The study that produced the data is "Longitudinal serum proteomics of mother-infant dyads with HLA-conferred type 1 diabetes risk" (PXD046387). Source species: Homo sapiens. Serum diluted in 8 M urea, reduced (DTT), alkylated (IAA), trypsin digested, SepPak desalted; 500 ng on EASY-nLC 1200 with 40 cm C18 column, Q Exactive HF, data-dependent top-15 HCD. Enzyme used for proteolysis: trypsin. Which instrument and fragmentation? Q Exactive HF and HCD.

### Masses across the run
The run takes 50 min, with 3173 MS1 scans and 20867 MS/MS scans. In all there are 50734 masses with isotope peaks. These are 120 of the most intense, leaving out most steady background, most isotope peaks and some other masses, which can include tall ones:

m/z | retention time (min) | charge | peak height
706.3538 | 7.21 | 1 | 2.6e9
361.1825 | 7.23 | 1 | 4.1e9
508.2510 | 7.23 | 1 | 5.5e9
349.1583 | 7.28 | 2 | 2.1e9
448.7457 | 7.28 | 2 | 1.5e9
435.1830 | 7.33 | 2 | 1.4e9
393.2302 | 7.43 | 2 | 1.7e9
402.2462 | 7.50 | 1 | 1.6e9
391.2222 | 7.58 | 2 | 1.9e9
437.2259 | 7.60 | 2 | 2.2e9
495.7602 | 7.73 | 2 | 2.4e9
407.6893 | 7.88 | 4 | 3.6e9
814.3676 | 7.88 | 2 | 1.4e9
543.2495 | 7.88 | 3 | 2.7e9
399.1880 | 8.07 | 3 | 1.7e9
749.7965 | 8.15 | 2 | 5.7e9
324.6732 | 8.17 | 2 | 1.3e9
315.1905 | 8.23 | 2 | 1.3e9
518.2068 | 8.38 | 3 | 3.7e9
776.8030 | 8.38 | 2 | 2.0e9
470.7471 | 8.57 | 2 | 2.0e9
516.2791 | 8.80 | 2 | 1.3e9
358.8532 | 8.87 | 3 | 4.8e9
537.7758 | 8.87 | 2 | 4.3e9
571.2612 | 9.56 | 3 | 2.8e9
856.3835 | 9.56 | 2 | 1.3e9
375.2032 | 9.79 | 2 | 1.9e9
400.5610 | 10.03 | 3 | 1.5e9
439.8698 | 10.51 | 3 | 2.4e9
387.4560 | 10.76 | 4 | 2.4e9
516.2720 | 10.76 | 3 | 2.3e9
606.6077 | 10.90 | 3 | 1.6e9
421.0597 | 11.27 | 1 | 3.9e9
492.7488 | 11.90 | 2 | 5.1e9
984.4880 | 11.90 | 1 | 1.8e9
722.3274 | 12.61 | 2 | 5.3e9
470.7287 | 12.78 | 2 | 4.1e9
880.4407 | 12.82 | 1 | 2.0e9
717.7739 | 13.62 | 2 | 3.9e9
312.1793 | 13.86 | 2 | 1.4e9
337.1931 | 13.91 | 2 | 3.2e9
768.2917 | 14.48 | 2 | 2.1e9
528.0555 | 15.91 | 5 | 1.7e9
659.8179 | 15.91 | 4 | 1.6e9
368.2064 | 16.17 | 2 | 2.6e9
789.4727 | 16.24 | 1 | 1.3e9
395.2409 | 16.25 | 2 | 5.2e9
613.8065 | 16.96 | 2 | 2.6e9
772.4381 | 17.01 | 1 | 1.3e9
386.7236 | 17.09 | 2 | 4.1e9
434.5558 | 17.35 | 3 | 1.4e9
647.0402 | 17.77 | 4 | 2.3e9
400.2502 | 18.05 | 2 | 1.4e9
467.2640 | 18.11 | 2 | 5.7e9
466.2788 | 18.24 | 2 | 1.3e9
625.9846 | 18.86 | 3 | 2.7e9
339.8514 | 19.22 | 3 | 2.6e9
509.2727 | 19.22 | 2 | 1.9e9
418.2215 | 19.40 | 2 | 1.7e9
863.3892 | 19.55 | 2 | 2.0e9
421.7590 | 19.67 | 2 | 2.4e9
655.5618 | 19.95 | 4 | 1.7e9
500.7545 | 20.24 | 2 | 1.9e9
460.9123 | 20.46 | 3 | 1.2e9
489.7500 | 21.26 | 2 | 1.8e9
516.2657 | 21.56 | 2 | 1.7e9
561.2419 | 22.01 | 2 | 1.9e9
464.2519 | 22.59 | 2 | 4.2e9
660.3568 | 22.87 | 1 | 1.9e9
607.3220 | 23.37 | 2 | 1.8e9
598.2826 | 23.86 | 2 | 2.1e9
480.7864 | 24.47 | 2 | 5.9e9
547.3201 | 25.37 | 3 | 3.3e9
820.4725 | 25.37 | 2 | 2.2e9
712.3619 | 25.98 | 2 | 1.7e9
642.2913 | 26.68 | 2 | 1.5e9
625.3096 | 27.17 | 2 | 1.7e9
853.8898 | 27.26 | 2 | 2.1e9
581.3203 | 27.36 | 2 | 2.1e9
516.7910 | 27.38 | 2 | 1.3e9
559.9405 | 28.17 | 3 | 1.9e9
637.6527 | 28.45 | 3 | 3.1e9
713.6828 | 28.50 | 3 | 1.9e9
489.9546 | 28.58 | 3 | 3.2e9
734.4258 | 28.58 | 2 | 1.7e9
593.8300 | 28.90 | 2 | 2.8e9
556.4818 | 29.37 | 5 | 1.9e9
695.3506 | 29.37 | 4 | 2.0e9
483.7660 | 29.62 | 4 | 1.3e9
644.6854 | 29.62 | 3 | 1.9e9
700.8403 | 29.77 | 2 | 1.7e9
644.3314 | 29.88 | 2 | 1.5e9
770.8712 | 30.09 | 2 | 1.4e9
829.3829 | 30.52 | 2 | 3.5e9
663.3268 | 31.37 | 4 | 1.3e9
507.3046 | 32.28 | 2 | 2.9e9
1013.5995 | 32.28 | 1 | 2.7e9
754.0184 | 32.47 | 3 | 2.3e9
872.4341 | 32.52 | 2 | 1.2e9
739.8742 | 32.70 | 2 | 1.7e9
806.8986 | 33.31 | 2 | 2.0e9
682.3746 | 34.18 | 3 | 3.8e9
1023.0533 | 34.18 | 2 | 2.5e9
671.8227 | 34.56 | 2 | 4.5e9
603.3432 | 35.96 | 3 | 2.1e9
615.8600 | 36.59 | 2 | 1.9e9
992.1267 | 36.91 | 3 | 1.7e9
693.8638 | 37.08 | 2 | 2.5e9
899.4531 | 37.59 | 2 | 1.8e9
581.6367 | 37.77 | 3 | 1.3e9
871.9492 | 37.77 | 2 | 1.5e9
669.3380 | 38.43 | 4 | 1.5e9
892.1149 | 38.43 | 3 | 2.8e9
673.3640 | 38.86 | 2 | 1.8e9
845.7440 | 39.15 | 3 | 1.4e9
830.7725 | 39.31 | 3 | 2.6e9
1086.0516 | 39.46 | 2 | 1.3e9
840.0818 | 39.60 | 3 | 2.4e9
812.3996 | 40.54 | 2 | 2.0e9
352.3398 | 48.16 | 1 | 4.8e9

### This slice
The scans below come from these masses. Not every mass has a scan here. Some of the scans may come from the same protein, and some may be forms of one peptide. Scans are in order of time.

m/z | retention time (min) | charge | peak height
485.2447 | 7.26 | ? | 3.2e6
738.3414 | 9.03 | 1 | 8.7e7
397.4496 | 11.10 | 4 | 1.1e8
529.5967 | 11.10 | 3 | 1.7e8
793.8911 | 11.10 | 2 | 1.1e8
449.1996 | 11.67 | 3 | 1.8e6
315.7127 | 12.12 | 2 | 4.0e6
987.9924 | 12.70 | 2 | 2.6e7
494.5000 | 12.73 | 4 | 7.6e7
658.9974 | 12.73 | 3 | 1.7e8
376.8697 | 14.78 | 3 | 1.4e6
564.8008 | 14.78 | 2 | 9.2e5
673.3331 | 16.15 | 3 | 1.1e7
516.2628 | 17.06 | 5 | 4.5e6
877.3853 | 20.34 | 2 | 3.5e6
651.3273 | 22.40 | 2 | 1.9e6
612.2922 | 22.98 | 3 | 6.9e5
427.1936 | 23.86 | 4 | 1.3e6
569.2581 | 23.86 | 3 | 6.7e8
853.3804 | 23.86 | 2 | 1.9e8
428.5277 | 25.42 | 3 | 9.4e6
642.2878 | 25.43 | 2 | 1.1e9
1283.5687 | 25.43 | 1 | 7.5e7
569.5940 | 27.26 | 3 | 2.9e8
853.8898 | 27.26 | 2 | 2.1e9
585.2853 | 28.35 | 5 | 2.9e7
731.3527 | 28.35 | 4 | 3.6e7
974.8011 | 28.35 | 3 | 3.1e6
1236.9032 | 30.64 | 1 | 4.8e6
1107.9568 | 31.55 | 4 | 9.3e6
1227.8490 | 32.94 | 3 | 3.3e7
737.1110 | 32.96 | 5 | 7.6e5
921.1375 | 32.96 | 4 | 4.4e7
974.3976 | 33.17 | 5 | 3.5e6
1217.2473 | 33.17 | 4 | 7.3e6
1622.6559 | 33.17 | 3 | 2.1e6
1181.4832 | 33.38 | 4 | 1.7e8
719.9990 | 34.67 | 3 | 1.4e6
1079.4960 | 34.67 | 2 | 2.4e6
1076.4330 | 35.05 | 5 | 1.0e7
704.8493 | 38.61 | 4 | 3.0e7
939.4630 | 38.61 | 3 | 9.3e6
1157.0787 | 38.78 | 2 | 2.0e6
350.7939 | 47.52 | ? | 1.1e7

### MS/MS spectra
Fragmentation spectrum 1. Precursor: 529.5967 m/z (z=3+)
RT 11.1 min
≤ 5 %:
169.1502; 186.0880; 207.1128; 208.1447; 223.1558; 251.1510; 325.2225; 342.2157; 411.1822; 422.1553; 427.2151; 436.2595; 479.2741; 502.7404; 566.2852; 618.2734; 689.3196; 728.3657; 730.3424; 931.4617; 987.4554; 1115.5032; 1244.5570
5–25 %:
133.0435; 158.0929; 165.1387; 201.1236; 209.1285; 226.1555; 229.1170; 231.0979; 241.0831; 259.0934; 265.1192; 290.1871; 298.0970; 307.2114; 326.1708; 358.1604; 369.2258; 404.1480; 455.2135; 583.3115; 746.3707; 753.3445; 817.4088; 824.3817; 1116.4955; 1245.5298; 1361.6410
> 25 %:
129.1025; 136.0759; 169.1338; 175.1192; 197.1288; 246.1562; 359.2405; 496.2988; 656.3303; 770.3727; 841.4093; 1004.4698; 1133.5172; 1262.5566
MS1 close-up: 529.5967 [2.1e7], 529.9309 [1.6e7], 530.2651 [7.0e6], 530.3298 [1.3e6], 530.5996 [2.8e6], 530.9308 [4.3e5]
Sequence: KPVEEYANC[+57.0215]HLAR (confidence 0.99)
From: Serotransferrin (TF, P02787)
Fragment annotation: y1 +R = 175.1192, y2 +A = 246.1562, y3 +L = 359.2405, y4 +H = 496.2988, y5 +C[+57.0215] = 656.3303, y6 +N = 770.3727, y7 +A = 841.4093, y8 +Y = 1004.4698, y8^2 = 502.7404, y9 +E = 1133.5172, y10 +E = 1262.5566, b2 +KP = 226.1555, b3 +V = 325.2225, b5 +EE = 583.3115, b6 +Y = 746.3707, b7 +A = 817.4088, y1-NH3 = 158.0929, y3-NH3 = 342.2157, y4-NH3 = 479.2741, y6-NH3 = 753.3445, y7-NH3 = 824.3817, y8-NH3 = 987.4554, y9-H2O = 1115.5032, y9-NH3 = 1116.4955, y10-H2O = 1244.5570, y10-NH3 = 1245.5298, b2-H2O = 208.1447, b2-NH3 = 209.1285, b3-H2O = 307.2114, b4-H2O = 436.2595, b5-NH3 = 566.2852, b6-H2O = 728.3657, internal PV-CO = 169.1338, internal AN = 186.0880, internal PV = 197.1288, internal VE-CO = 201.1236, internal HL-CO = 223.1558, internal VE = 229.1170, internal EE-CO = 231.0979, internal EE-H2O = 241.0831, internal HL = 251.1510, internal EE = 259.0934, internal C[+57.0215]H = 298.0970, internal PVE = 326.1708, internal VEE = 358.1604, internal EEY-H2O = 404.1480, internal C[+57.0215]HL = 411.1822, internal EEY = 422.1553, internal PVEE = 455.2135, internal PVEEY = 618.2734, imm. C(cam) = 133.0435, imm. Y = 136.0759

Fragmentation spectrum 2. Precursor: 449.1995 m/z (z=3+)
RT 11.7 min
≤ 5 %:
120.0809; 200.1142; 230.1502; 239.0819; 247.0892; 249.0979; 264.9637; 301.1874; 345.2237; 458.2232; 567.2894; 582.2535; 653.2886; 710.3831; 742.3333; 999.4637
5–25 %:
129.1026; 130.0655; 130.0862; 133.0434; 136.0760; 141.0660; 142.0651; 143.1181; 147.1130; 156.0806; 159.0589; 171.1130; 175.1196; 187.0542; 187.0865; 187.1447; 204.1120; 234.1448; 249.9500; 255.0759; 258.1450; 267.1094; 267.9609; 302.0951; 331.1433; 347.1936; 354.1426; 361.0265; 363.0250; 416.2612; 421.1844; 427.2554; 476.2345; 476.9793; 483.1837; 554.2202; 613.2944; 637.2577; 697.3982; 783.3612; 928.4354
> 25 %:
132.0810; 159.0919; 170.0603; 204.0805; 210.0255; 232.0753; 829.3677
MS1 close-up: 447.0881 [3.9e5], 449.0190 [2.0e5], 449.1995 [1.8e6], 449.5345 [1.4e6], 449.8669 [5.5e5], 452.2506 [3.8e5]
Sequence: WC[+57.0215]AVSEHEAT[+27.9949]K (confidence 0.90)
From: Serotransferrin (TF, P02787)
Fragment annotation: y1 +K = 147.1130, y3 +AT[+27.9949] = 347.1936, y4 +E = 476.2345, y5 +H = 613.2944, y6 +E = 742.3333, y7 +S = 829.3677, y8 +V = 928.4354, y9 +A = 999.4637, y1-H2O = 129.1026, y1-NH3 = 130.0862, y2-H2O = 258.1450, y4-H2O = 458.2232, internal C[+57.0215]AV = 331.1433, internal SEH = 354.1426, internal SEHE = 483.1837, imm. C(cam) = 133.0434, imm. W = 159.0919

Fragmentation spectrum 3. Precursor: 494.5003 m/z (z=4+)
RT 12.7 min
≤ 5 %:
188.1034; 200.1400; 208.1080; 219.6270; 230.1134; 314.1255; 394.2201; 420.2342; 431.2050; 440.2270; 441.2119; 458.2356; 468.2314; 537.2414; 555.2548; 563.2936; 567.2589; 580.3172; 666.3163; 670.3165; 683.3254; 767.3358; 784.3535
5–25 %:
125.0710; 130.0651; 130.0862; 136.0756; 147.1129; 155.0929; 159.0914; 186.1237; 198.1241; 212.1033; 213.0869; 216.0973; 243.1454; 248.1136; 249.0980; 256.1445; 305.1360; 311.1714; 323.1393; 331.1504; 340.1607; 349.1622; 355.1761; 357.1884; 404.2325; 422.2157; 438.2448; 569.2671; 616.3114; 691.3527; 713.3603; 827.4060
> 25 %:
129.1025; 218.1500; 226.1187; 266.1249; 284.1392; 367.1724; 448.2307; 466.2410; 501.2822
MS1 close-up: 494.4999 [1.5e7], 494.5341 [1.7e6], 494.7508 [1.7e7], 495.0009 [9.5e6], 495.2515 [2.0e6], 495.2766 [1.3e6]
Sequence: HQTVPQNTGGKNPDPWAK (confidence 0.99)
From: Serotransferrin (TF, P02787)
Fragment annotation: y1 +K = 147.1129, y2 +A = 218.1500, y3 +W = 404.2325, y4 +P = 501.2822, y5 +D = 616.3114, y6 +P = 713.3603, y6^2 = 357.1884, y7 +N = 827.4060, b2 +HQ = 266.1249, b3 +T = 367.1724, b4 +V = 466.2410, b5 +P = 563.2936, b6 +Q = 691.3527, y1-H2O = 129.1025, y1-NH3 = 130.0862, y2-H2O = 200.1400, b2-H2O = 248.1136, b2-NH3 = 249.0980, b3-H2O = 349.1622, b4-H2O = 448.2307, a4 = 438.2448, internal GK = 186.1237, internal NT-CO = 188.1034, internal PQ-CO = 198.1241, internal NP = 212.1033, internal PD = 213.0869, internal NT = 216.0973, internal PQ = 226.1187, internal QT = 230.1134, internal KN = 243.1454, internal PW-CO = 256.1445, internal PW = 284.1392, internal PQN = 340.1607, internal PWA = 355.1761, internal PQNT = 441.2119, internal PQNTGG = 555.2548, internal PDPWA = 567.2589, imm. W = 159.0914

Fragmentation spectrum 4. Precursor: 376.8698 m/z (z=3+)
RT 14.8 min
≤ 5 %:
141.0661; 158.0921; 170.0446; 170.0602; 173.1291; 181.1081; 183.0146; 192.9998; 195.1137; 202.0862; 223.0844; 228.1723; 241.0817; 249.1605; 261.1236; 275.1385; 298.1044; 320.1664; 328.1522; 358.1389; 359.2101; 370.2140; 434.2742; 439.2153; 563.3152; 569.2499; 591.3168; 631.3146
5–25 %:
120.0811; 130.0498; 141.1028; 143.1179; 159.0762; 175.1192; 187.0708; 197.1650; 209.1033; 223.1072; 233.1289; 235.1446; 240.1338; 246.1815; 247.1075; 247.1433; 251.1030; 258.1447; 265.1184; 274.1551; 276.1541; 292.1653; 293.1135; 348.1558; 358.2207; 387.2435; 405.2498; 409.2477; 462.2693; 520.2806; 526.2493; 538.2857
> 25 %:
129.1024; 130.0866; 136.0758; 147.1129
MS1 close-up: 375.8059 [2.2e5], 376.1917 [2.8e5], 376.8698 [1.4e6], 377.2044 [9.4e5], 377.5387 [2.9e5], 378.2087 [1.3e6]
Sequence: KYLGEEYVK (confidence 0.99)
From: Serotransferrin (TF, P02787)
Fragment annotation: y1 +K = 147.1129, y2 +V = 246.1815, y3 +Y = 409.2477, y4 +E = 538.2857, b2 +KY = 292.1653, b3 +L = 405.2498, b4 +G = 462.2693, b5 +E = 591.3168, y1-H2O = 129.1024, y1-NH3 = 130.0866, y2-H2O = 228.1723, y4-H2O = 520.2806, b2-H2O = 274.1551, b2-NH3 = 275.1385, b3-H2O = 387.2435, a4 = 434.2742, a5 = 563.3152, internal GE-CO = 159.0762, internal GE = 187.0708, internal EY-CO = 265.1184, internal EY = 293.1135, imm. Y = 136.0758

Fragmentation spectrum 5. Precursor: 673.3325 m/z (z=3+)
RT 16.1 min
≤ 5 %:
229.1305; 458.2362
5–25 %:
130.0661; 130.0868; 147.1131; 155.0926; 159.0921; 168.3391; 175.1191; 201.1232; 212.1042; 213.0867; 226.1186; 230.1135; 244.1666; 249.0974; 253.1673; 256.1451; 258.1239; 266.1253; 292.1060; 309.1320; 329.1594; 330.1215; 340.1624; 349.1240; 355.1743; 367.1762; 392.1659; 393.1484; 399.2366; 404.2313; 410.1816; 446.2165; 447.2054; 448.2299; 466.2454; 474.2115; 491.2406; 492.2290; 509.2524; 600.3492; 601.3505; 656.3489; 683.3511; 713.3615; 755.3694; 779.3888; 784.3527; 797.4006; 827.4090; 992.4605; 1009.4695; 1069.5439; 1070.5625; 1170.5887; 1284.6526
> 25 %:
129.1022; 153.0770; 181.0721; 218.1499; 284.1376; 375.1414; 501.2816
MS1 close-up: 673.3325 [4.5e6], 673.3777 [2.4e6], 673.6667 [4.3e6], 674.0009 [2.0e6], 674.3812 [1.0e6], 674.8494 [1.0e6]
Relative to scan 3, this peptide measures about 43.00 Da heavier. The peaks in common include that scan's y1, y2, y3, y4, y6 and y7. Shifted by that mass: scan 3's b2 to 309.1320, b3 to 410.1816, b4 to 509.2524.
Sequence: [+43.0058]-HQTVPQNTGGKNPDPWAK (confidence 0.90)
From: Serotransferrin (TF, P02787)
Fragment annotation: y1 +K = 147.1131, y2 +A = 218.1499, y3 +W = 404.2313, y4 +P = 501.2816, y6 +PD = 713.3615, y7 +N = 827.4090, y10 +GGK = 1069.5439, y11 +T = 1170.5887, y12 +N = 1284.6526, y14^2 +PQ = 755.3694, b1 +[+43.0058]-H = 181.0721, b2 +Q = 309.1320, b3 +T = 410.1816, b4 +V = 509.2524, y1-H2O = 129.1022, y1-NH3 = 130.0868, y2-NH3 = 201.1232, b2-NH3 = 292.1060, b3-H2O = 392.1659, b3-NH3 = 393.1484, b4-H2O = 491.2406, b4-NH3 = 492.2290, a1 = 153.0770, internal NP = 212.1042, internal PD = 213.0867, internal PQ = 226.1186, internal QT = 230.1135, internal PW-CO = 256.1451, internal WA = 258.1239, internal PW = 284.1376, internal PQN = 340.1624, internal PWA = 355.1743, imm. W = 159.0921

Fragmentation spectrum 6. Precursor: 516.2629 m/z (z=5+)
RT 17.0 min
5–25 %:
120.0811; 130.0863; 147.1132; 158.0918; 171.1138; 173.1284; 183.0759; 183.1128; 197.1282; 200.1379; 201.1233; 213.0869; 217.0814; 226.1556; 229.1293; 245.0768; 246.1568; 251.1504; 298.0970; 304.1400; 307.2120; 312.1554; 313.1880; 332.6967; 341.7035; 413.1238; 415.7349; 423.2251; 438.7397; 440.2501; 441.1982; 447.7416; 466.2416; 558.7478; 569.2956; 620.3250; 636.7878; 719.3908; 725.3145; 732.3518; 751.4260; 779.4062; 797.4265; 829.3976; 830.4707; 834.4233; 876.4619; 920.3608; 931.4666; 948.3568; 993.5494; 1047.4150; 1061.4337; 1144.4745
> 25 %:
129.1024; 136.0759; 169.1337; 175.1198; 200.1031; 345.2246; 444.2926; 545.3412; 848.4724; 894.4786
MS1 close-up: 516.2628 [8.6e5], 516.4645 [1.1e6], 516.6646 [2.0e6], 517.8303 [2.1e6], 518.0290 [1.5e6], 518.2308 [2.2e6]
Sequence: KPVDEYKDC[+57.0215]HLAQVPS[+27.9949]HTVVAR (confidence 0.90)
From: Serotransferrin (TF, P02787)
Fragment annotation: y1 +R = 175.1198, y2 +A = 246.1568, y3 +V = 345.2246, y4 +V = 444.2926, y5 +T = 545.3412, y6^2 +H = 341.7035, y7 +S[+27.9949] = 797.4265, y8 +P = 894.4786, y8^2 = 447.7416, y9 +V = 993.5494, b2 +KP = 226.1556, b4 +VD = 440.2501, b5 +E = 569.2956, b6 +Y = 732.3518, b10^2 = 636.7878, y1-NH3 = 158.0918, y2-NH3 = 229.1293, y6-H2O^2 = 332.6967, y8-H2O = 876.4619, y8-H2O^2 = 438.7397, b3-H2O = 307.2120, b4-NH3 = 423.2251, internal PV-CO = 169.1337, internal VA = 171.1138, internal TV-CO = 173.1284, internal TV-H2O = 183.1128, internal PV = 197.1282, internal AQ = 200.1031, internal TV = 201.1233, internal PS[+27.9949] = 213.0869, internal DE-CO = 217.0814, internal DE = 245.0768, internal HL = 251.1504, internal C[+57.0215]H = 298.0970, internal PVD = 312.1554, internal LAQ = 313.1880, internal DC[+57.0215]H = 413.1238, internal PVDE = 441.1982, imm. Y = 136.0759

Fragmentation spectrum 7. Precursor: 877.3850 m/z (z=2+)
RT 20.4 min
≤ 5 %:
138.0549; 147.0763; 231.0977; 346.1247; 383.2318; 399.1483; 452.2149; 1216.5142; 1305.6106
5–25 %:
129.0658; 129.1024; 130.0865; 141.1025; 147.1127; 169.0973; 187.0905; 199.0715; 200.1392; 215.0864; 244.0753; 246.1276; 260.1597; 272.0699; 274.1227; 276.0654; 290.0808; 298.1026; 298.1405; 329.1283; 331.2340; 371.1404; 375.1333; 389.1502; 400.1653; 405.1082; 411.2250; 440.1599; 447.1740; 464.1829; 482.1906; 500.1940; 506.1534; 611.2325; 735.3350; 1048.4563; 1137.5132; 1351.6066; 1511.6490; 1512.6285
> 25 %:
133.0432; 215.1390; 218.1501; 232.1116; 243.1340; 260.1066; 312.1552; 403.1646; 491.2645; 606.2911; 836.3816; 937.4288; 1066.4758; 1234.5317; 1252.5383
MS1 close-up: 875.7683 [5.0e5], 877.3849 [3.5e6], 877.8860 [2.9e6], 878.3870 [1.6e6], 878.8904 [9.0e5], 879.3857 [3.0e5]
Sequence: IEC[+57.0215]VS[+27.9949]AETTEDC[+57.0215]IAK (confidence 0.90)
From: Serotransferrin (TF, P02787)
Fragment annotation: y1 +K = 147.1127, y2 +A = 218.1501, y3 +I = 331.2340, y4 +C[+57.0215] = 491.2645, y5 +D = 606.2911, y6 +E = 735.3350, y7 +T = 836.3816, y8 +T = 937.4288, y9 +E = 1066.4758, y10 +A = 1137.5132, y11 +S[+27.9949] = 1252.5383, y12 +V = 1351.6066, y13 +C[+57.0215] = 1511.6490, b2 +IE = 243.1340, b3 +C[+57.0215] = 403.1646, y1-H2O = 129.1024, y1-NH3 = 130.0865, y2-H2O = 200.1392, y9-H2O = 1048.4563, y11-H2O = 1234.5317, a2 = 215.1390, internal ET = 231.0977, internal C[+57.0215]V-CO = 232.1116, internal C[+57.0215]I-CO = 246.1276, internal C[+57.0215]V = 260.1066, internal EC[+57.0215]-H2O = 272.0699, internal C[+57.0215]I = 274.1227, internal DC[+57.0215] = 276.0654, internal EC[+57.0215] = 290.0808, internal TED = 346.1247, internal EC[+57.0215]V-H2O = 371.1404, internal C[+57.0215]VS[+27.9949] = 375.1333, internal EC[+57.0215]V = 389.1502, internal EDC[+57.0215] = 405.1082, internal TTED = 447.1740, internal TEDC[+57.0215] = 506.1534, imm. C(cam) = 133.0432

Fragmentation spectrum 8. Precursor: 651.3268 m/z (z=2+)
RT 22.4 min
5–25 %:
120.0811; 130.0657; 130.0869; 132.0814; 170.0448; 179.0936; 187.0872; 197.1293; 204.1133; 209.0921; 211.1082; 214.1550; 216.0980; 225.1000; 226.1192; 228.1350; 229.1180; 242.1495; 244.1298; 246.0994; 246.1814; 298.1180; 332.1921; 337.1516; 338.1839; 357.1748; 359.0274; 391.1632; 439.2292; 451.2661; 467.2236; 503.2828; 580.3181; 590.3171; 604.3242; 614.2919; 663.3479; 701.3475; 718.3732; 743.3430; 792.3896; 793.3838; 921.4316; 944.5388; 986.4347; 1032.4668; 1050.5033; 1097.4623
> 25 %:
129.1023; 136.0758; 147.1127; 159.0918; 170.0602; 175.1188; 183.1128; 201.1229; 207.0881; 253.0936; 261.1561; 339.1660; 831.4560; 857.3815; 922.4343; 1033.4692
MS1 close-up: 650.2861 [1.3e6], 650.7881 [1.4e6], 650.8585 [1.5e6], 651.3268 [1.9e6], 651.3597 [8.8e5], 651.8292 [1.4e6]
Sequence: HS[+27.9949]TIFENLANK (confidence 0.45); HST[+27.9949]IFENLANK (confidence 0.35); other (confidence 0.20)
From: Serotransferrin (TF, P02787), if the peptide is right
Fragment annotation, assuming the first: y1 +K = 147.1127, y2 +N = 261.1561, y3 +A = 332.1921, b2 +HS[+27.9949] = 253.0936, b4 +TI = 467.2236, b5 +F = 614.2919, b6 +E = 743.3430, b7 +N = 857.3815, y1-H2O = 129.1023, y1-NH3 = 130.0869, y2-NH3 = 244.1298, a2 = 225.1000, a4 = 439.2292, imm. F = 120.0811

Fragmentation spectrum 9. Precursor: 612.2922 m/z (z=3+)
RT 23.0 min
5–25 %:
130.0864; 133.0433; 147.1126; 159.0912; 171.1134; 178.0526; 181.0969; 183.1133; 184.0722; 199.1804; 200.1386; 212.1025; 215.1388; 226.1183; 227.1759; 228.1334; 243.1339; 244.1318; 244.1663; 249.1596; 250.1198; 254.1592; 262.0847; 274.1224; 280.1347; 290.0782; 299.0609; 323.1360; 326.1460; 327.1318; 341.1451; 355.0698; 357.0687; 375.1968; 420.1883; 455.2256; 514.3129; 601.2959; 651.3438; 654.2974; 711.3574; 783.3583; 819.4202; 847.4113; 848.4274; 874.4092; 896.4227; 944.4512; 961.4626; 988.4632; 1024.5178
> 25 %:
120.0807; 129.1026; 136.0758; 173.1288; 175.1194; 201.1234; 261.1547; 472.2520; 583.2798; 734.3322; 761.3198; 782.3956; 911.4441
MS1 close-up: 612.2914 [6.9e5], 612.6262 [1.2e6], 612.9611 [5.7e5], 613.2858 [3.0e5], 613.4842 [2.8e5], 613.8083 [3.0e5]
Sequence: KLC[+57.0215]MGSGLNLC[+57.0215]EPNNK (confidence 0.99)
From: Serotransferrin (TF, P02787)
Fragment annotation: y1 +K = 147.1126, y2 +N = 261.1547, y3 +N = 375.1968, y4 +P = 472.2520, y5 +E = 601.2959, y6 +C[+57.0215] = 761.3198, y7 +L = 874.4092, y8 +N = 988.4632, b7 = 734.3322, b8 +L = 847.4113, b9 +N = 961.4626, y1-H2O = 129.1026, y1-NH3 = 130.0864, y2-NH3 = 244.1318, y4-NH3 = 455.2256, y5-H2O = 583.2798, b9-NH3 = 944.4512, a8 = 819.4202, internal EPN-H2O = 323.1360, internal PNN = 326.1460, internal EPN = 341.1451, imm. C(cam) = 133.0433

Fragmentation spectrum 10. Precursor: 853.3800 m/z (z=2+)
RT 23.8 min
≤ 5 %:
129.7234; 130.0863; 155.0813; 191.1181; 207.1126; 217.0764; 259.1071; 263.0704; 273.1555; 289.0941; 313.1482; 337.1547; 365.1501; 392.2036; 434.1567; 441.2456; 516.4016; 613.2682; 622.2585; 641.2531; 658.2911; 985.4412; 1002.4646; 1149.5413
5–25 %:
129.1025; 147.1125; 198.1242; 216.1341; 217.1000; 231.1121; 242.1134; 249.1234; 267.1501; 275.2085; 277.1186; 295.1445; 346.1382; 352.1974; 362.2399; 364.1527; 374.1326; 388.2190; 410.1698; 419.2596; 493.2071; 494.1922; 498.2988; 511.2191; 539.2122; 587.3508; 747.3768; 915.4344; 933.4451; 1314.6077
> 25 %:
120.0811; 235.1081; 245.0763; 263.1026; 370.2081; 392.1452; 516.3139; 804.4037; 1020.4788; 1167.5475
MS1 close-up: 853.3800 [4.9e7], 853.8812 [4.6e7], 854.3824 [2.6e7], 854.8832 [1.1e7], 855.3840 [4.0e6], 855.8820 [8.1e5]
Sequence: FDEFFSEGC[+57.0215]APGSKK (confidence 0.99)
From: Serotransferrin (TF, P02787)
Fragment annotation: y1 +K = 147.1125, y2 +K = 275.2085, y3 +S = 362.2399, y4 +G = 419.2596, y5 +P = 516.3139, y6 +A = 587.3508, y7 +C[+57.0215] = 747.3768, y8 +G = 804.4037, y9 +E = 933.4451, y10 +S = 1020.4788, y11 +F = 1167.5475, y12 +F = 1314.6077, b2 +FD = 263.1026, b3 +E = 392.1452, b4 +F = 539.2122, y1-H2O = 129.1025, y1-NH3 = 130.0863, y5-H2O = 498.2988, y9-H2O = 915.4344, y10-H2O = 1002.4646, y11-H2O = 1149.5413, b3-H2O = 374.1326, a2 = 235.1081, a3 = 364.1527, a4 = 511.2191, internal PG = 155.0813, internal SK-H2O = 198.1242, internal SK = 216.1341, internal PGS = 242.1134, internal DE = 245.0763, internal EF-CO = 249.1234, internal EF-H2O = 259.1071, internal FF-CO = 267.1501, internal GSK = 273.1555, internal EF = 277.1186, internal GC[+57.0215]A = 289.0941, internal FF = 295.1445, internal APGS = 313.1482, internal PGSK = 370.2081, imm. F = 120.0811

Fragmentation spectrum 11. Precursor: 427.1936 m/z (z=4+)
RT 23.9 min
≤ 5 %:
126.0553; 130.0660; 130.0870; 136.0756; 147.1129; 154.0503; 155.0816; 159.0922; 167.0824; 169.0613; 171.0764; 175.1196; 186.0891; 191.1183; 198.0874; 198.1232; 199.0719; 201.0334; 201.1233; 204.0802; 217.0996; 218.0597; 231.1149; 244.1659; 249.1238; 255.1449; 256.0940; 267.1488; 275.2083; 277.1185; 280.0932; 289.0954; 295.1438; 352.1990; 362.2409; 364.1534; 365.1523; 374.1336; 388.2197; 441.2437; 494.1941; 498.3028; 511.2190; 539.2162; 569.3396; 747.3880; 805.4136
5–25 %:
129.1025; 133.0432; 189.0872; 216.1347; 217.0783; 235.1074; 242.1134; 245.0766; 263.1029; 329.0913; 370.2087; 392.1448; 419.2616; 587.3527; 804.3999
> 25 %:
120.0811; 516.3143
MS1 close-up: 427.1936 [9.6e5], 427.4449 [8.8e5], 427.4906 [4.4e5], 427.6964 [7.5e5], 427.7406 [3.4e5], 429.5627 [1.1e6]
The same neutral mass as scan 10, in a different charge state and at about the same time. Shared peaks include scan 10's y1, y2, y3, y4, y5, y6, y7 and y8.
Sequence: FDEFFSEGC[+57.0215]APGSKK (confidence 0.99)
From: Serotransferrin (TF, P02787)
Fragment annotation: y1 +K = 147.1129, y2 +K = 275.2083, y3 +S = 362.2409, y4 +G = 419.2616, y5 +P = 516.3143, y6 +A = 587.3527, y7 +C[+57.0215] = 747.3880, y8 +G = 804.3999, b2 +FD = 263.1029, b3 +E = 392.1448, b4 +F = 539.2162, y1-H2O = 129.1025, y1-NH3 = 130.0870, y5-H2O = 498.3028, y6-H2O = 569.3396, b3-H2O = 374.1336, a2 = 235.1074, a3 = 364.1534, a4 = 511.2190, internal PG = 155.0816, internal SK-H2O = 198.1232, internal SK = 216.1347, internal GC[+57.0215] = 218.0597, internal PGS = 242.1134, internal DE = 245.0766, internal EF-CO = 249.1238, internal FF-CO = 267.1488, internal EF = 277.1185, internal GC[+57.0215]A = 289.0954, internal FF = 295.1438, internal PGSK = 370.2087, imm. F = 120.0811, imm. C(cam) = 133.0432

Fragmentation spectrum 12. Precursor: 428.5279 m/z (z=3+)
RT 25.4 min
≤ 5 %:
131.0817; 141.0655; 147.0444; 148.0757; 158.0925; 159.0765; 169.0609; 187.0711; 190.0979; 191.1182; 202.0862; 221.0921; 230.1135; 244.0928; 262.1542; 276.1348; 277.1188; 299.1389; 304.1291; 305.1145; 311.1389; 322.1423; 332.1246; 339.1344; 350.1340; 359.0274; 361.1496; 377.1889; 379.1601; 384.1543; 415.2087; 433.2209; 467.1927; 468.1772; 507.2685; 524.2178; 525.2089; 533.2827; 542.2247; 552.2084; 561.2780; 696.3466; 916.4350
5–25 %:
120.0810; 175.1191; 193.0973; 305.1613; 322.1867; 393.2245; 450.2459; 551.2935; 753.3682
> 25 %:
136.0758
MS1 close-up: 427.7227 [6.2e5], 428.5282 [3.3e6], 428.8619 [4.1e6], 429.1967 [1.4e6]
Sequence: EGYYGYTGAFR (confidence 0.99)
From: Serotransferrin (TF, P02787)
Fragment annotation: y1 +R = 175.1191, y2 +F = 322.1867, y3 +A = 393.2245, y4 +G = 450.2459, y5 +T = 551.2935, b2 +EG = 187.0711, b3 +Y = 350.1340, y1-NH3 = 158.0925, y2-NH3 = 305.1613, y4-NH3 = 433.2209, y5-H2O = 533.2827, y6-H2O = 696.3466, y7-H2O = 753.3682, y7-H2O^2 = 377.1889, y8-H2O = 916.4350, b2-H2O = 169.0609, b3-H2O = 332.1246, b5-H2O = 552.2084, a2 = 159.0765, a3 = 322.1423, internal GY-CO = 193.0973, internal GY = 221.0921, internal TGA = 230.1135, internal GAF = 276.1348, internal GYTG = 379.1601, internal GYY = 384.1543, imm. F = 120.0810, imm. Y = 136.0758

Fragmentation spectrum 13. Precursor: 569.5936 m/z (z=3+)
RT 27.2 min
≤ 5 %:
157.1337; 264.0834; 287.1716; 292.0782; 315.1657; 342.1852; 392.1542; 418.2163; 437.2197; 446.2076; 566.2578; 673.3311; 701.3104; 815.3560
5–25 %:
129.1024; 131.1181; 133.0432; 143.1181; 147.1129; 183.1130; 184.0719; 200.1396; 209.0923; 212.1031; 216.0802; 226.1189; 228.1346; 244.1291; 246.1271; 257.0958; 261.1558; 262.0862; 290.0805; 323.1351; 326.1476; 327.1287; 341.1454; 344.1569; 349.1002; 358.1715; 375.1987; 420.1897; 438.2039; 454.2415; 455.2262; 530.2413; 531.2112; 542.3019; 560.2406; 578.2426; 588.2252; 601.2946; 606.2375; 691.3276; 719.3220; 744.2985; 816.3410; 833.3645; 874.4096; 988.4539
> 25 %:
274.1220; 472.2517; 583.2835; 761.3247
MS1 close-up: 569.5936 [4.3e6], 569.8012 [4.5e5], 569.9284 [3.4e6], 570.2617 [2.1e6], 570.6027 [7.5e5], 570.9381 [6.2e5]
Relative to scan 9, this peptide measures about 128.10 Da lighter. Recurring here: scan 9's y1, y2, y3, y4, y5, y6, y7 and y8. Moved by the same mass: that scan's b7 to 606.2375 (b6 here), b8 to 719.3220 (b7 here), b9 to 833.3645 (b8 here).
Sequence: LC[+57.0215]MGSGLNLC[+57.0215]EPNNK (confidence 0.99)
From: Serotransferrin (TF, P02787)
Fragment annotation: y1 +K = 147.1129, y2 +N = 261.1558, y3 +N = 375.1987, y4 +P = 472.2517, y5 +E = 601.2946, y6 +C[+57.0215] = 761.3247, y7 +L = 874.4096, y8 +N = 988.4539, b2 +LC[+57.0215] = 274.1220, b6 = 606.2375, b7 +L = 719.3220, b8 +N = 833.3645, y1-H2O = 129.1024, y2-NH3 = 244.1291, y3-NH3 = 358.1715, y4-H2O = 454.2415, y4-NH3 = 455.2262, y5-H2O = 583.2835, y6-NH3 = 744.2985, b5-H2O = 531.2112, b6-H2O = 588.2252, b7-H2O = 701.3104, b8-H2O = 815.3560, b8-NH3 = 816.3410, a2 = 246.1271, a6 = 578.2426, a7 = 691.3276, internal LN-CO = 200.1396, internal PN = 212.1031, internal LN = 228.1346, internal C[+57.0215]E-CO = 262.0862, internal C[+57.0215]M-CO = 264.0834, internal C[+57.0215]E = 290.0805, internal C[+57.0215]M = 292.0782, internal GSGL = 315.1657, internal EPN-H2O = 323.1351, internal PNN = 326.1476, internal EPN = 341.1454, internal C[+57.0215]MG = 349.1002, imm. C(cam) = 133.0432

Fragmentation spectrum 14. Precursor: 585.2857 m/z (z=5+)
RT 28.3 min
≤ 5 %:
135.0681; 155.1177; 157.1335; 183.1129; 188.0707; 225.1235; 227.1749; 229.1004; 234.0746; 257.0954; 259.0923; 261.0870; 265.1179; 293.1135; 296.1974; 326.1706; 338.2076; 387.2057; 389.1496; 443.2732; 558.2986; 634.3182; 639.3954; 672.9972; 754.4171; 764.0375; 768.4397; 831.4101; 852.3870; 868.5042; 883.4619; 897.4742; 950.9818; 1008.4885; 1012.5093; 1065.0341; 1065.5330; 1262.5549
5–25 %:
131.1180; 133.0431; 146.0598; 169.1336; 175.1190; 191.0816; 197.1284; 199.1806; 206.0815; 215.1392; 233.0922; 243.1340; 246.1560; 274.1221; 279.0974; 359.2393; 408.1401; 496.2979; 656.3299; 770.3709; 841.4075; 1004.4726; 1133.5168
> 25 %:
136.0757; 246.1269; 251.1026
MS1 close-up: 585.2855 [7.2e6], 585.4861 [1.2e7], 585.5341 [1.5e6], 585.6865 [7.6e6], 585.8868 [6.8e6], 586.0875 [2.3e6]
Compared with scan 1, the neutral mass is about 1335.62 Da heavier. The peaks in common include scan 1's y3, y4, y5, y6, y7, y8, y9 and y10.
Sequence: DYELLC[+57.0215]LDGTRKPVEEYANC[+57.0215]HLAR (confidence 0.99)
From: Serotransferrin (TF, P02787)
Fragment annotation: y1 +R = 175.1190, y2 +A = 246.1560, y3 +L = 359.2393, y4 +H = 496.2979, y5 +C[+57.0215] = 656.3299, y6 +N = 770.3709, y7 +A = 841.4075, y8 +Y = 1004.4726, y9 +E = 1133.5168, y10 +E = 1262.5549, y16^2 = 950.9818, y17^2 +D = 1008.4885, y18^2 +L = 1065.0341, b2 +DY = 279.0974, b3 +E = 408.1401, b2-H2O = 261.0870, a2 = 251.1026, internal PV-CO = 169.1336, internal PV = 197.1284, internal LL-CO = 199.1806, internal EL-CO = 215.1392, internal EL-H2O = 225.1235, internal LL = 227.1749, internal EL = 243.1340, internal LC[+57.0215]-CO = 246.1269, internal EE = 259.0923, internal YE-CO = 265.1179, internal LC[+57.0215] = 274.1221, internal YE = 293.1135, internal PVE = 326.1706, internal LLC[+57.0215] = 387.2057, internal C[+57.0215]LD = 389.1496, internal GTRK = 443.2732, imm. C(cam) = 133.0431, imm. Y = 136.0757, y18^2 isotope = 1065.5330

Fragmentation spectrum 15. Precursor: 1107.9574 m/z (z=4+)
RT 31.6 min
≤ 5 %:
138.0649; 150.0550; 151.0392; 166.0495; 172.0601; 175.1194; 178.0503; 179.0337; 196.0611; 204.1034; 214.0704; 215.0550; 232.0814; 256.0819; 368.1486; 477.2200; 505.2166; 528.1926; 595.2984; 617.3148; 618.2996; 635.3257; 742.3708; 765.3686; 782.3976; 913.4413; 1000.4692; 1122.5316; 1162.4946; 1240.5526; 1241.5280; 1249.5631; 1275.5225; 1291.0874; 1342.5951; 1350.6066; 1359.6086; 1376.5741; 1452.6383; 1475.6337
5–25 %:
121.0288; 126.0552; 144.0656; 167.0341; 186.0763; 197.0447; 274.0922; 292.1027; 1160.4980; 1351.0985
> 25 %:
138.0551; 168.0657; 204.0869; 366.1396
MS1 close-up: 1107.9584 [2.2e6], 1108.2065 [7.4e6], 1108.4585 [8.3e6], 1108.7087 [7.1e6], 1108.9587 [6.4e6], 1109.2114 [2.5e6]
Sequence: none found

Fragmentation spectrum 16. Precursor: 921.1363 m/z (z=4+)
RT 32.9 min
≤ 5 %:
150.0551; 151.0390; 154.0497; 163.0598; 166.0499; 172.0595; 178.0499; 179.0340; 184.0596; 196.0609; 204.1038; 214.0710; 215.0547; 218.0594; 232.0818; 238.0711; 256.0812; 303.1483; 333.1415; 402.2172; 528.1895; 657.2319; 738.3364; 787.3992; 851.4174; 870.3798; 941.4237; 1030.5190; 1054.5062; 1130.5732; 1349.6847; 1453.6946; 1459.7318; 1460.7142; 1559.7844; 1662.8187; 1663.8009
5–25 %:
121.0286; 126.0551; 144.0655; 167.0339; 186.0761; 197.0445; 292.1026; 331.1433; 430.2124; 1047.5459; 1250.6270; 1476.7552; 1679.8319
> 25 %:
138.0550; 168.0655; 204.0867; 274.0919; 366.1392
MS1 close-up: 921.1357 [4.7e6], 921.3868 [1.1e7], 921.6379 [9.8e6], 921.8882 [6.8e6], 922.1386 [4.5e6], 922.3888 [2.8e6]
Sequence: C[+57.0215]GLVPVLAENYN[+2204.7724]K (confidence 0.90)
From: Serotransferrin (TF, P02787)
Fragment annotation: y6 = 738.3364, y7 +L = 851.4174, y9 +PV = 1047.5459, b2 +C[+57.0215]G = 218.0594, b3 +L = 331.1433, b4 +V = 430.2124, y9-NH3 = 1030.5190, a3 = 303.1483, a4 = 402.2172, HexNAc fragment = 138.0550, HexNAc fragment = 144.0655, HexNAc-2H2O = 168.0655, HexNAc-H2O = 186.0761, HexNAc = 204.0867, NeuAc-H2O = 274.0919, NeuAc = 292.1026, HexHexNAc = 366.1392, Hex2HexNAc = 528.1895, HexHexNAcNeuAc = 657.2319, Y0 = 1476.7552, Y1 = 1679.8319

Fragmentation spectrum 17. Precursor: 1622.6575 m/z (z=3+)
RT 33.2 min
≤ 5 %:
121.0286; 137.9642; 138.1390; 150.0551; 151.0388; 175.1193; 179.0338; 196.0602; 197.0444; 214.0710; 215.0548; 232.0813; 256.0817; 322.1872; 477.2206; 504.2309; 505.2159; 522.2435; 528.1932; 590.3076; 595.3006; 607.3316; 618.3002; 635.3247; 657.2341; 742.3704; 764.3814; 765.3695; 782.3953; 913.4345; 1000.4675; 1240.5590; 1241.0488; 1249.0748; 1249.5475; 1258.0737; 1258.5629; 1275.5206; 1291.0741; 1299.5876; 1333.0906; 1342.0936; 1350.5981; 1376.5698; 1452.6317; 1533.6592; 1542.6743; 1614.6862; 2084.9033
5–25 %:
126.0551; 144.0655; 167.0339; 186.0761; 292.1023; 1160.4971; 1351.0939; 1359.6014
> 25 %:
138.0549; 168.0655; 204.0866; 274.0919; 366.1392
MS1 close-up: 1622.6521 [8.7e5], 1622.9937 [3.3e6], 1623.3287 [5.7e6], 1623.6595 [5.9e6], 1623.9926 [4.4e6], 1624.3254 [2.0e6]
Sequence: QQQHLFGSNVTDC[+57.0215]SGNFC[+57.0215]LFR with an N-glycan of about 2351 Da, composition not settled (confidence 0.90)
From: Serotransferrin (TF, P02787)
Fragment annotation: y1 +R = 175.1193, y2 +F = 322.1872, y4 +C[+57.0215]L = 595.3006, y5 +F = 742.3704, y7 +GN = 913.4345, y8 +S = 1000.4675, y9 +C[+57.0215] = 1160.4971, y10 +D = 1275.5206, y11 +T = 1376.5698, b4 = 522.2435, b5 +L = 635.3247, b6 +F = 782.3953, b4-H2O = 504.2309, b4-NH3 = 505.2159, b5-NH3 = 618.3002, b6-H2O = 764.3814, b6-NH3 = 765.3695, a5 = 607.3316, HexNAc fragment = 138.0549, HexNAc fragment = 144.0655, HexNAc-2H2O = 168.0655, HexNAc-H2O = 186.0761, HexNAc = 204.0866, HexHexNAc = 366.1392, Hex2HexNAc = 528.1932, Y0^2 = 1258.0737, Y1^2 = 1359.6014

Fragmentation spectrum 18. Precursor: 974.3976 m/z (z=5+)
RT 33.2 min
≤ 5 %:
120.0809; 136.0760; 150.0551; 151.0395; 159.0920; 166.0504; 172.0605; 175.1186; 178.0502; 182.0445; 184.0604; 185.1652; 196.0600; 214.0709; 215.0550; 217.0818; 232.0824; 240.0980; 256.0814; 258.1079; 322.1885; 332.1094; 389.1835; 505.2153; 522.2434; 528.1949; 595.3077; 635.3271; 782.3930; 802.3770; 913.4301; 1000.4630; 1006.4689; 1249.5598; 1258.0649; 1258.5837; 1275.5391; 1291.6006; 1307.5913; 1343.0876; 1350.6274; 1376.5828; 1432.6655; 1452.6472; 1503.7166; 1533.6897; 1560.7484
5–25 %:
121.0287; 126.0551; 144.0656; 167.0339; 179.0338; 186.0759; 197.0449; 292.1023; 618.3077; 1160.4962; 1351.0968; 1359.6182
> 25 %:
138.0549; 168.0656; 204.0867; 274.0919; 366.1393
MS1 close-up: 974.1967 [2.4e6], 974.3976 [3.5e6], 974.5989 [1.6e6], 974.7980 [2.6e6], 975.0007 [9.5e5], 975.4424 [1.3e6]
Sequence: QQQHLFGSNVTDC[+57.0215]SGNFC[+57.0215]LFR with an N-glycan of about 2353 Da, composition not settled (confidence 0.90)
From: Serotransferrin (TF, P02787)
Fragment annotation: y1 +R = 175.1186, y2 +F = 322.1885, y4 +C[+57.0215]L = 595.3077, y7 +GNF = 913.4301, y8 +S = 1000.4630, y9 +C[+57.0215] = 1160.4962, y10 +D = 1275.5391, y11 +T = 1376.5828, b4 = 522.2434, b5 +L = 635.3271, b6 +F = 782.3930, b2-NH3 = 240.0980, b4-NH3 = 505.2153, b5-NH3 = 618.3077, HexNAc fragment = 138.0549, HexNAc fragment = 144.0656, HexNAc-2H2O = 168.0656, HexNAc-H2O = 186.0759, HexNAc = 204.0867, HexHexNAc = 366.1393, Hex2HexNAc = 528.1949, Y0^2 = 1258.0649, Y1^2 = 1359.6182, internal TD = 217.0818, imm. F = 120.0809

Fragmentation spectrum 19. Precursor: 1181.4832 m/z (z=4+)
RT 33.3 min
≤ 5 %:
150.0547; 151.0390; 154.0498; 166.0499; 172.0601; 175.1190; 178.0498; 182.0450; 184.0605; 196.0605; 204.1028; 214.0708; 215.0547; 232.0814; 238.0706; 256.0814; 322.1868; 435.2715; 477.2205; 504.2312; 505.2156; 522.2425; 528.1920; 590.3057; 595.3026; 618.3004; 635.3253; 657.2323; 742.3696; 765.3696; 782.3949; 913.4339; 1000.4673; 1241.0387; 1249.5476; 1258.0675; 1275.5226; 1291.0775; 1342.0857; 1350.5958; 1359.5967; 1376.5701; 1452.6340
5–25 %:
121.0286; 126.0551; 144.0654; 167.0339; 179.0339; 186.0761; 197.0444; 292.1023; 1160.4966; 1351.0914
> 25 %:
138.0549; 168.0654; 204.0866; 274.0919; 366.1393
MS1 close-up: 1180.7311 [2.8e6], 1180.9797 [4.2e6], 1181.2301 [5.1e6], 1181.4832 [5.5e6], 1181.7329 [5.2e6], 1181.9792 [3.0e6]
Sequence: QQQHLFGSNVTDC[+57.0215]SGNFC[+57.0215]LFR carrying about 2206 Da of N-glycan of unsettled composition, taking the precursor as the M+2 isotope peak (confidence 0.90)
From: Serotransferrin (TF, P02787)
Fragment annotation: y1 +R = 175.1190, y2 +F = 322.1868, y3 +L = 435.2715, y4 +C[+57.0215] = 595.3026, y5 +F = 742.3696, y7 +GN = 913.4339, y8 +S = 1000.4673, y9 +C[+57.0215] = 1160.4966, y10 +D = 1275.5226, y11 +T = 1376.5701, b4 = 522.2425, b5 +L = 635.3253, b6 +F = 782.3949, b4-H2O = 504.2312, b4-NH3 = 505.2156, b5-NH3 = 618.3004, b6-NH3 = 765.3696, HexNAc fragment = 138.0549, HexNAc fragment = 144.0654, HexNAc-2H2O = 168.0654, HexNAc-H2O = 186.0761, HexNAc = 204.0866, NeuAc-H2O = 274.0919, NeuAc = 292.1023, HexHexNAc = 366.1393, Hex2HexNAc = 528.1920, HexHexNAcNeuAc = 657.2323, Y0^2 = 1258.0675, Y1^2 = 1359.5967

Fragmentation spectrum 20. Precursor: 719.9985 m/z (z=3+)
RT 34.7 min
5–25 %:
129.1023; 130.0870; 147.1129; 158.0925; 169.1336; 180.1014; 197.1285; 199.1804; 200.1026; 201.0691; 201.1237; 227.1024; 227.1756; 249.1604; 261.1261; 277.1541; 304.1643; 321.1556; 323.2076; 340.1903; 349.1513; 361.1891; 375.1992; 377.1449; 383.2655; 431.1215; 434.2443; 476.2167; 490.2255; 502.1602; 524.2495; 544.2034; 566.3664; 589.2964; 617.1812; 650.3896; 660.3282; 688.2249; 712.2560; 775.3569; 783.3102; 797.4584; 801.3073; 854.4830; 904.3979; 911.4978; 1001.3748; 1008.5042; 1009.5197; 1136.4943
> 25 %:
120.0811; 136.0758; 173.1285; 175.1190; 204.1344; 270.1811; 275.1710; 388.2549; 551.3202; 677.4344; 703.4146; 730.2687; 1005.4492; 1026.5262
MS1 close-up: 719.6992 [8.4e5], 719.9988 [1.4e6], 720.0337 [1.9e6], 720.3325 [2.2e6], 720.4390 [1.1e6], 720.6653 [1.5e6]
Sequence: IM[+15.9949]N[-17.0265]GEADAMSLDGGFVYIAGK (confidence 0.70); other (confidence 0.30)
From: Serotransferrin (TF, P02787), if the peptide is right
Fragment annotation: y1 +K = 147.1129, y2 +G = 204.1344, y3 +A = 275.1710, y4 +I = 388.2549, y5 +Y = 551.3202, y6 +V = 650.3896, y7 +F = 797.4584, y8 +G = 854.4830, y9 +G = 911.4978, y10 +D = 1026.5262, b2 +IM[+15.9949] = 261.1261, b5 +N[-17.0265]GE = 544.2034, b7 +AD = 730.2687, b8 +A = 801.3073, y1-H2O = 129.1023, y1-NH3 = 130.0870, y10-H2O = 1008.5042, b2-CH4SO = 197.1285, b7-H2O = 712.2560, b10-H2O = 1001.3748, internal GFV = 304.1643, internal GGFV = 361.1891, internal DGGF = 377.1449, internal M[+15.9949]N[-17.0265]GE = 431.1215, imm. F = 120.0811, imm. Y = 136.0758

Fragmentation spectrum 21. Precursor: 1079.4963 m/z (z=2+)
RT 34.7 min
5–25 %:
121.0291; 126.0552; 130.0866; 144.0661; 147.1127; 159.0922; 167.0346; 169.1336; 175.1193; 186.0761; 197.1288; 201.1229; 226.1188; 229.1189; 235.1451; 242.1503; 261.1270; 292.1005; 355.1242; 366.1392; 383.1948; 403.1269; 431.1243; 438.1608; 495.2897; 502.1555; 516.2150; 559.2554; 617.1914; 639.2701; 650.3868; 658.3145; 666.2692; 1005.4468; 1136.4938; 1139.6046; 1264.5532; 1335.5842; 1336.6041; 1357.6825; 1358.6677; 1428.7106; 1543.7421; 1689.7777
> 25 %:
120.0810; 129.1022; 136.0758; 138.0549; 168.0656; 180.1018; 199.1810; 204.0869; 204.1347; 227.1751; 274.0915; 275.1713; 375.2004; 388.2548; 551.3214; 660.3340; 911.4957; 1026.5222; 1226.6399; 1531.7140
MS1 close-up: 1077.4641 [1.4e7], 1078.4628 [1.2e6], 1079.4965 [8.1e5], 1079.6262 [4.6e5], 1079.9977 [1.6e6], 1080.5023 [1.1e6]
Sequence: IM[+15.9949]N[-17.0265]GEADAMSLDGGFVYIAGK (confidence 0.70); other (confidence 0.30)
From: Serotransferrin (TF, P02787), if the peptide is right
Fragment annotation: y1 +K = 147.1127, y2 +G = 204.1347, y3 +A = 275.1713, y4 +I = 388.2548, y5 +Y = 551.3214, y6 +V = 650.3868, y9 +GGF = 911.4957, y10 +D = 1026.5222, y11 +L = 1139.6046, y12 +S = 1226.6399, y13 +M = 1357.6825, y14 +A = 1428.7106, y15 +D = 1543.7421, b2 +IM[+15.9949] = 261.1270, y1-H2O = 129.1022, y1-NH3 = 130.0866, b2-CH4SO = 197.1288, b7-CH4SO = 666.2692, internal IAG = 242.1503, internal N[-17.0265]GEA = 355.1242, internal M[+15.9949]N[-17.0265]GE = 431.1243, imm. F = 120.0810, imm. Y = 136.0758

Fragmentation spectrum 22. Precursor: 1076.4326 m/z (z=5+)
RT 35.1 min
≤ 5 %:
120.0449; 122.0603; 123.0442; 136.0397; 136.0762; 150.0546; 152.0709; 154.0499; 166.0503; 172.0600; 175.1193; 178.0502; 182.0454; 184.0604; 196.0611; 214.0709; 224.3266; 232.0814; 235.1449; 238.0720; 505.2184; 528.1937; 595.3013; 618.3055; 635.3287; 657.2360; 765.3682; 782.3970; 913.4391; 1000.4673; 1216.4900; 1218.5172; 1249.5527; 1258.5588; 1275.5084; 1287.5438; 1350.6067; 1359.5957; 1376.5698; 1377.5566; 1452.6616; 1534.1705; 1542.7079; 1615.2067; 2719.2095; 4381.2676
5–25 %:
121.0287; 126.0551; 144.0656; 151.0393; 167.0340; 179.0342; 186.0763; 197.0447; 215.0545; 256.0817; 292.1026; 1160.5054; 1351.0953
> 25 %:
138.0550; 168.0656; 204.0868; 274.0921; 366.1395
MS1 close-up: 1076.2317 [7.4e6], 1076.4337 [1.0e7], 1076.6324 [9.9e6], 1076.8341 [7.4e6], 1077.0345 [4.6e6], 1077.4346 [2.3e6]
Sequence: no reliable match

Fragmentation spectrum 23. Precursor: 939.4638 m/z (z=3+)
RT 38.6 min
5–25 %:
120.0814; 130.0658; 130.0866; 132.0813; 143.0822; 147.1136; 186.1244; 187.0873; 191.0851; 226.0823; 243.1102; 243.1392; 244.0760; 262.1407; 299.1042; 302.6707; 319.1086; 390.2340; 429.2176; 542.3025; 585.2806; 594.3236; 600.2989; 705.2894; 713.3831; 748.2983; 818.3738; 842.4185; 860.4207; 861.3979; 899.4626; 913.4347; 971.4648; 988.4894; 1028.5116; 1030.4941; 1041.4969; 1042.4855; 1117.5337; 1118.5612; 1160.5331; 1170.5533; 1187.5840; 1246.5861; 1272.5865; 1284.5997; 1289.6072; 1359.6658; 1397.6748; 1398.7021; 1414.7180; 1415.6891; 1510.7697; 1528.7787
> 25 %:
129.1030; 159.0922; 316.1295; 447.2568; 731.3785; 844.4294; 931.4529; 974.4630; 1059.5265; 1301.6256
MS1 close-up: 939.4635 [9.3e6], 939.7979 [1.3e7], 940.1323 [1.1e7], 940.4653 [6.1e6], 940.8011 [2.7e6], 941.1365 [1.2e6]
Sequence: [+43.0058]-SMGGKEDLIWELLNQAQEHFGKDK (confidence 0.85); other (confidence 0.15)
From: Serotransferrin (TF, P02787)
Fragment annotation: y1 +K = 147.1136, y2 +D = 262.1407, y3 +K = 390.2340, y4 +G = 447.2568, y5 +F = 594.3236, y6 +H = 731.3785, y7 +E = 860.4207, y8 +Q = 988.4894, y9 +A = 1059.5265, y10 +Q = 1187.5840, y11 +N = 1301.6256, y12 +L = 1414.7180, b3 +[+43.0058]-SMG = 319.1086, b7 = 748.2983, b9 +LI = 974.4630, b10 +W = 1160.5331, y1-H2O = 129.1030, y1-NH3 = 130.0866, y6-H2O = 713.3831, y7-H2O = 842.4185, y8-NH3 = 971.4648, y9-NH3 = 1042.4855, y10-NH3 = 1170.5533, y11-NH3 = 1284.5997, y12-NH3 = 1397.6748, y13-NH3 = 1510.7697, b2-H2O = 244.0760, internal GK = 186.1244, internal NQ = 243.1102, internal WE = 316.1295, internal IWE = 429.2176, internal LIWE = 542.3025, imm. F = 120.0814, imm. W = 159.0922

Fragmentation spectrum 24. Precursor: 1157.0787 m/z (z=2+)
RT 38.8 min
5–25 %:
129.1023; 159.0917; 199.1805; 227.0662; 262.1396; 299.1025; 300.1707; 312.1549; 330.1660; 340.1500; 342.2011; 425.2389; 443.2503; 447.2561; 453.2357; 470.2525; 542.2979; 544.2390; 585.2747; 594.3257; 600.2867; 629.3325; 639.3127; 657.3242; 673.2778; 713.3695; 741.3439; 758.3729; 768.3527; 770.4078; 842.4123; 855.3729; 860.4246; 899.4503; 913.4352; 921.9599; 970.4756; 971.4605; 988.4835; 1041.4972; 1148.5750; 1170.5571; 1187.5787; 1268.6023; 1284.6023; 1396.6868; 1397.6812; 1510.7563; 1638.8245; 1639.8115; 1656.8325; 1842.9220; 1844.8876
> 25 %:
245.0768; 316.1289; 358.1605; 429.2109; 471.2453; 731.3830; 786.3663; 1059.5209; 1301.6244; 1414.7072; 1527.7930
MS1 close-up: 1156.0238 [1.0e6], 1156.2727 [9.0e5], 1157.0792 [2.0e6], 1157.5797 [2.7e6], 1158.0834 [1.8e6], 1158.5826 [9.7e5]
Relative to scan 23, the neutral mass is about 503.23 Da lighter. Shared peaks include that scan's y5, y6, y7, y8, y9, y10, y11 and y12. Moved by the same mass: scan 23's b7 to 245.0768 (b2 here), b9 to 471.2453 (b4 here).
Sequence: EDLIWELLNQAQEHFGKDK (confidence 0.99)
From: Serotransferrin (TF, P02787)
Fragment annotation: y2 +DK = 262.1396, y4 +GK = 447.2561, y5 +F = 594.3257, y6 +H = 731.3830, y7 +E = 860.4246, y8 +Q = 988.4835, y9 +A = 1059.5209, y10 +Q = 1187.5787, y11 +N = 1301.6244, y12 +L = 1414.7072, y13 +L = 1527.7930, y14 +E = 1656.8325, y15 +W = 1842.9220, y15^2 = 921.9599, b2 +ED = 245.0768, b3 +L = 358.1605, b4 +I = 471.2453, b5 +W = 657.3242, b6 +E = 786.3663, b7 +L = 899.4503, y1-H2O = 129.1023, y6-H2O = 713.3695, y7-H2O = 842.4123, y8-H2O = 970.4756, y8-NH3 = 971.4605, y10-NH3 = 1170.5571, y11-NH3 = 1284.6023, y12-H2O = 1396.6868, y12-NH3 = 1397.6812, y13-NH3 = 1510.7563, y14-H2O = 1638.8245, y14-NH3 = 1639.8115, b2-H2O = 227.0662, b3-H2O = 340.1500, b4-H2O = 453.2357, b5-H2O = 639.3127, b6-H2O = 768.3527, a3 = 330.1660, a4 = 443.2503, a5 = 629.3325, a6 = 758.3729, precursor-NH3^2 = 1148.5750, internal IW = 300.1707, internal WE = 316.1289, internal DLI = 342.2011, internal IWE = 429.2109, internal HFGK = 470.2525, internal LIWE = 542.2979, imm. W = 159.0917

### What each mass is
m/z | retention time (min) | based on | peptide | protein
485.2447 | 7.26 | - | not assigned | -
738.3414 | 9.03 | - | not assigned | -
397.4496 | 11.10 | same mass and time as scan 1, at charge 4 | KPVEEYANC[+57.0215]HLAR | TF
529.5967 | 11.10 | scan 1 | KPVEEYANC[+57.0215]HLAR | TF
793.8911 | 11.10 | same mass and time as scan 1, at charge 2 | KPVEEYANC[+57.0215]HLAR | TF
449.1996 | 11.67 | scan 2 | WC[+57.0215]AVSEHEAT[+27.9949]K | TF
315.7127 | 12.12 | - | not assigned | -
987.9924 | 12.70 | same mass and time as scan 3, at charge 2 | HQTVPQNTGGKNPDPWAK | TF
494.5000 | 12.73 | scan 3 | HQTVPQNTGGKNPDPWAK | TF
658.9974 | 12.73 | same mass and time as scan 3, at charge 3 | HQTVPQNTGGKNPDPWAK | TF
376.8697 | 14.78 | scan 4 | KYLGEEYVK | TF
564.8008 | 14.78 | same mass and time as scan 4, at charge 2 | KYLGEEYVK | TF
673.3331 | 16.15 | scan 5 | [+43.0058]-HQTVPQNTGGKNPDPWAK | TF
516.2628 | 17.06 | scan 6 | KPVDEYKDC[+57.0215]HLAQVPS[+27.9949]HTVVAR | TF
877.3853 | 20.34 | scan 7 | IEC[+57.0215]VS[+27.9949]AETTEDC[+57.0215]IAK | TF
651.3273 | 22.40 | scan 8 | HS[+27.9949]TIFENLANK (only a guess) | TF, if the peptide is right
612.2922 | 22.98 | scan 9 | KLC[+57.0215]MGSGLNLC[+57.0215]EPNNK | TF
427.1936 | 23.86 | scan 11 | FDEFFSEGC[+57.0215]APGSKK | TF
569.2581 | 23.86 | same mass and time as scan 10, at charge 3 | FDEFFSEGC[+57.0215]APGSKK | TF
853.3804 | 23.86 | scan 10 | FDEFFSEGC[+57.0215]APGSKK | TF
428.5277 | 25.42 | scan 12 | EGYYGYTGAFR | TF
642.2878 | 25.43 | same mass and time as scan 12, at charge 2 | EGYYGYTGAFR | TF
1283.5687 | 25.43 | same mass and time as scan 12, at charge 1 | EGYYGYTGAFR | TF
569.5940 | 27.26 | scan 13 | LC[+57.0215]MGSGLNLC[+57.0215]EPNNK | TF
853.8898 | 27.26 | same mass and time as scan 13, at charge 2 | LC[+57.0215]MGSGLNLC[+57.0215]EPNNK | TF
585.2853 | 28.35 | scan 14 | DYELLC[+57.0215]LDGTRKPVEEYANC[+57.0215]HLAR | TF
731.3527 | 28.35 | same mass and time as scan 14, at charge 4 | DYELLC[+57.0215]LDGTRKPVEEYANC[+57.0215]HLAR | TF
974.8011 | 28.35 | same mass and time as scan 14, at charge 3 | DYELLC[+57.0215]LDGTRKPVEEYANC[+57.0215]HLAR | TF
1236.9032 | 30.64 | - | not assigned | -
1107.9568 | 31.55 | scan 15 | not assigned | -
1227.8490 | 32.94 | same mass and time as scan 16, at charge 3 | C[+57.0215]GLVPVLAENYN[+2204.7724]K | TF
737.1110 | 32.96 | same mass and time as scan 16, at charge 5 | C[+57.0215]GLVPVLAENYN[+2204.7724]K | TF
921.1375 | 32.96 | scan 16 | C[+57.0215]GLVPVLAENYN[+2204.7724]K | TF
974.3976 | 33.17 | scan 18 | QQQHLFGSNVTDC[+57.0215]SGNFC[+57.0215]LFR plus an N-glycan near 2353 Da; its composition is open | TF
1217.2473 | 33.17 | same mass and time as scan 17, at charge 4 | QQQHLFGSNVTDC[+57.0215]SGNFC[+57.0215]LFR with an N-glycan of about 2351 Da, composition not settled | TF
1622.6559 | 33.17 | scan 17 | QQQHLFGSNVTDC[+57.0215]SGNFC[+57.0215]LFR carrying about 2351 Da of N-glycan of unsettled composition | TF
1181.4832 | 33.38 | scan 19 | QQQHLFGSNVTDC[+57.0215]SGNFC[+57.0215]LFR carrying about 2206 Da of N-glycan of unsettled composition, taking the precursor as the M+2 isotope peak | TF
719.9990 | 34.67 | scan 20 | IM[+15.9949]N[-17.0265]GEADAMSLDGGFVYIAGK (uncertain) | TF, if the peptide is right
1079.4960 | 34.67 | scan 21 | IM[+15.9949]N[-17.0265]GEADAMSLDGGFVYIAGK (uncertain) | TF, if the peptide is right
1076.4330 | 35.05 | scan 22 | not assigned | -
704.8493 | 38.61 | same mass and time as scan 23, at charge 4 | [+43.0058]-SMGGKEDLIWELLNQAQEHFGKDK | TF
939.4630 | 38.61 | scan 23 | [+43.0058]-SMGGKEDLIWELLNQAQEHFGKDK | TF
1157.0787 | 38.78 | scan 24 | EDLIWELLNQAQEHFGKDK | TF
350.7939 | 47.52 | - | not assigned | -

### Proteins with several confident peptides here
- Scans 1, 2, 3, 4, 5, 6, 7, 9, 10, 11, 12, 13, 14, 16, 17, 18, 19, 23 and 24: 15 peptides of Serotransferrin (TF, P02787). These scans cover residues 27-37, 252-297, 385-399, 421-433, 495-509, 515-541, 554-571, 577-600, 622-642 and 668-676 of its 698 residues. Scans 8, 20 and 21 may belong here too.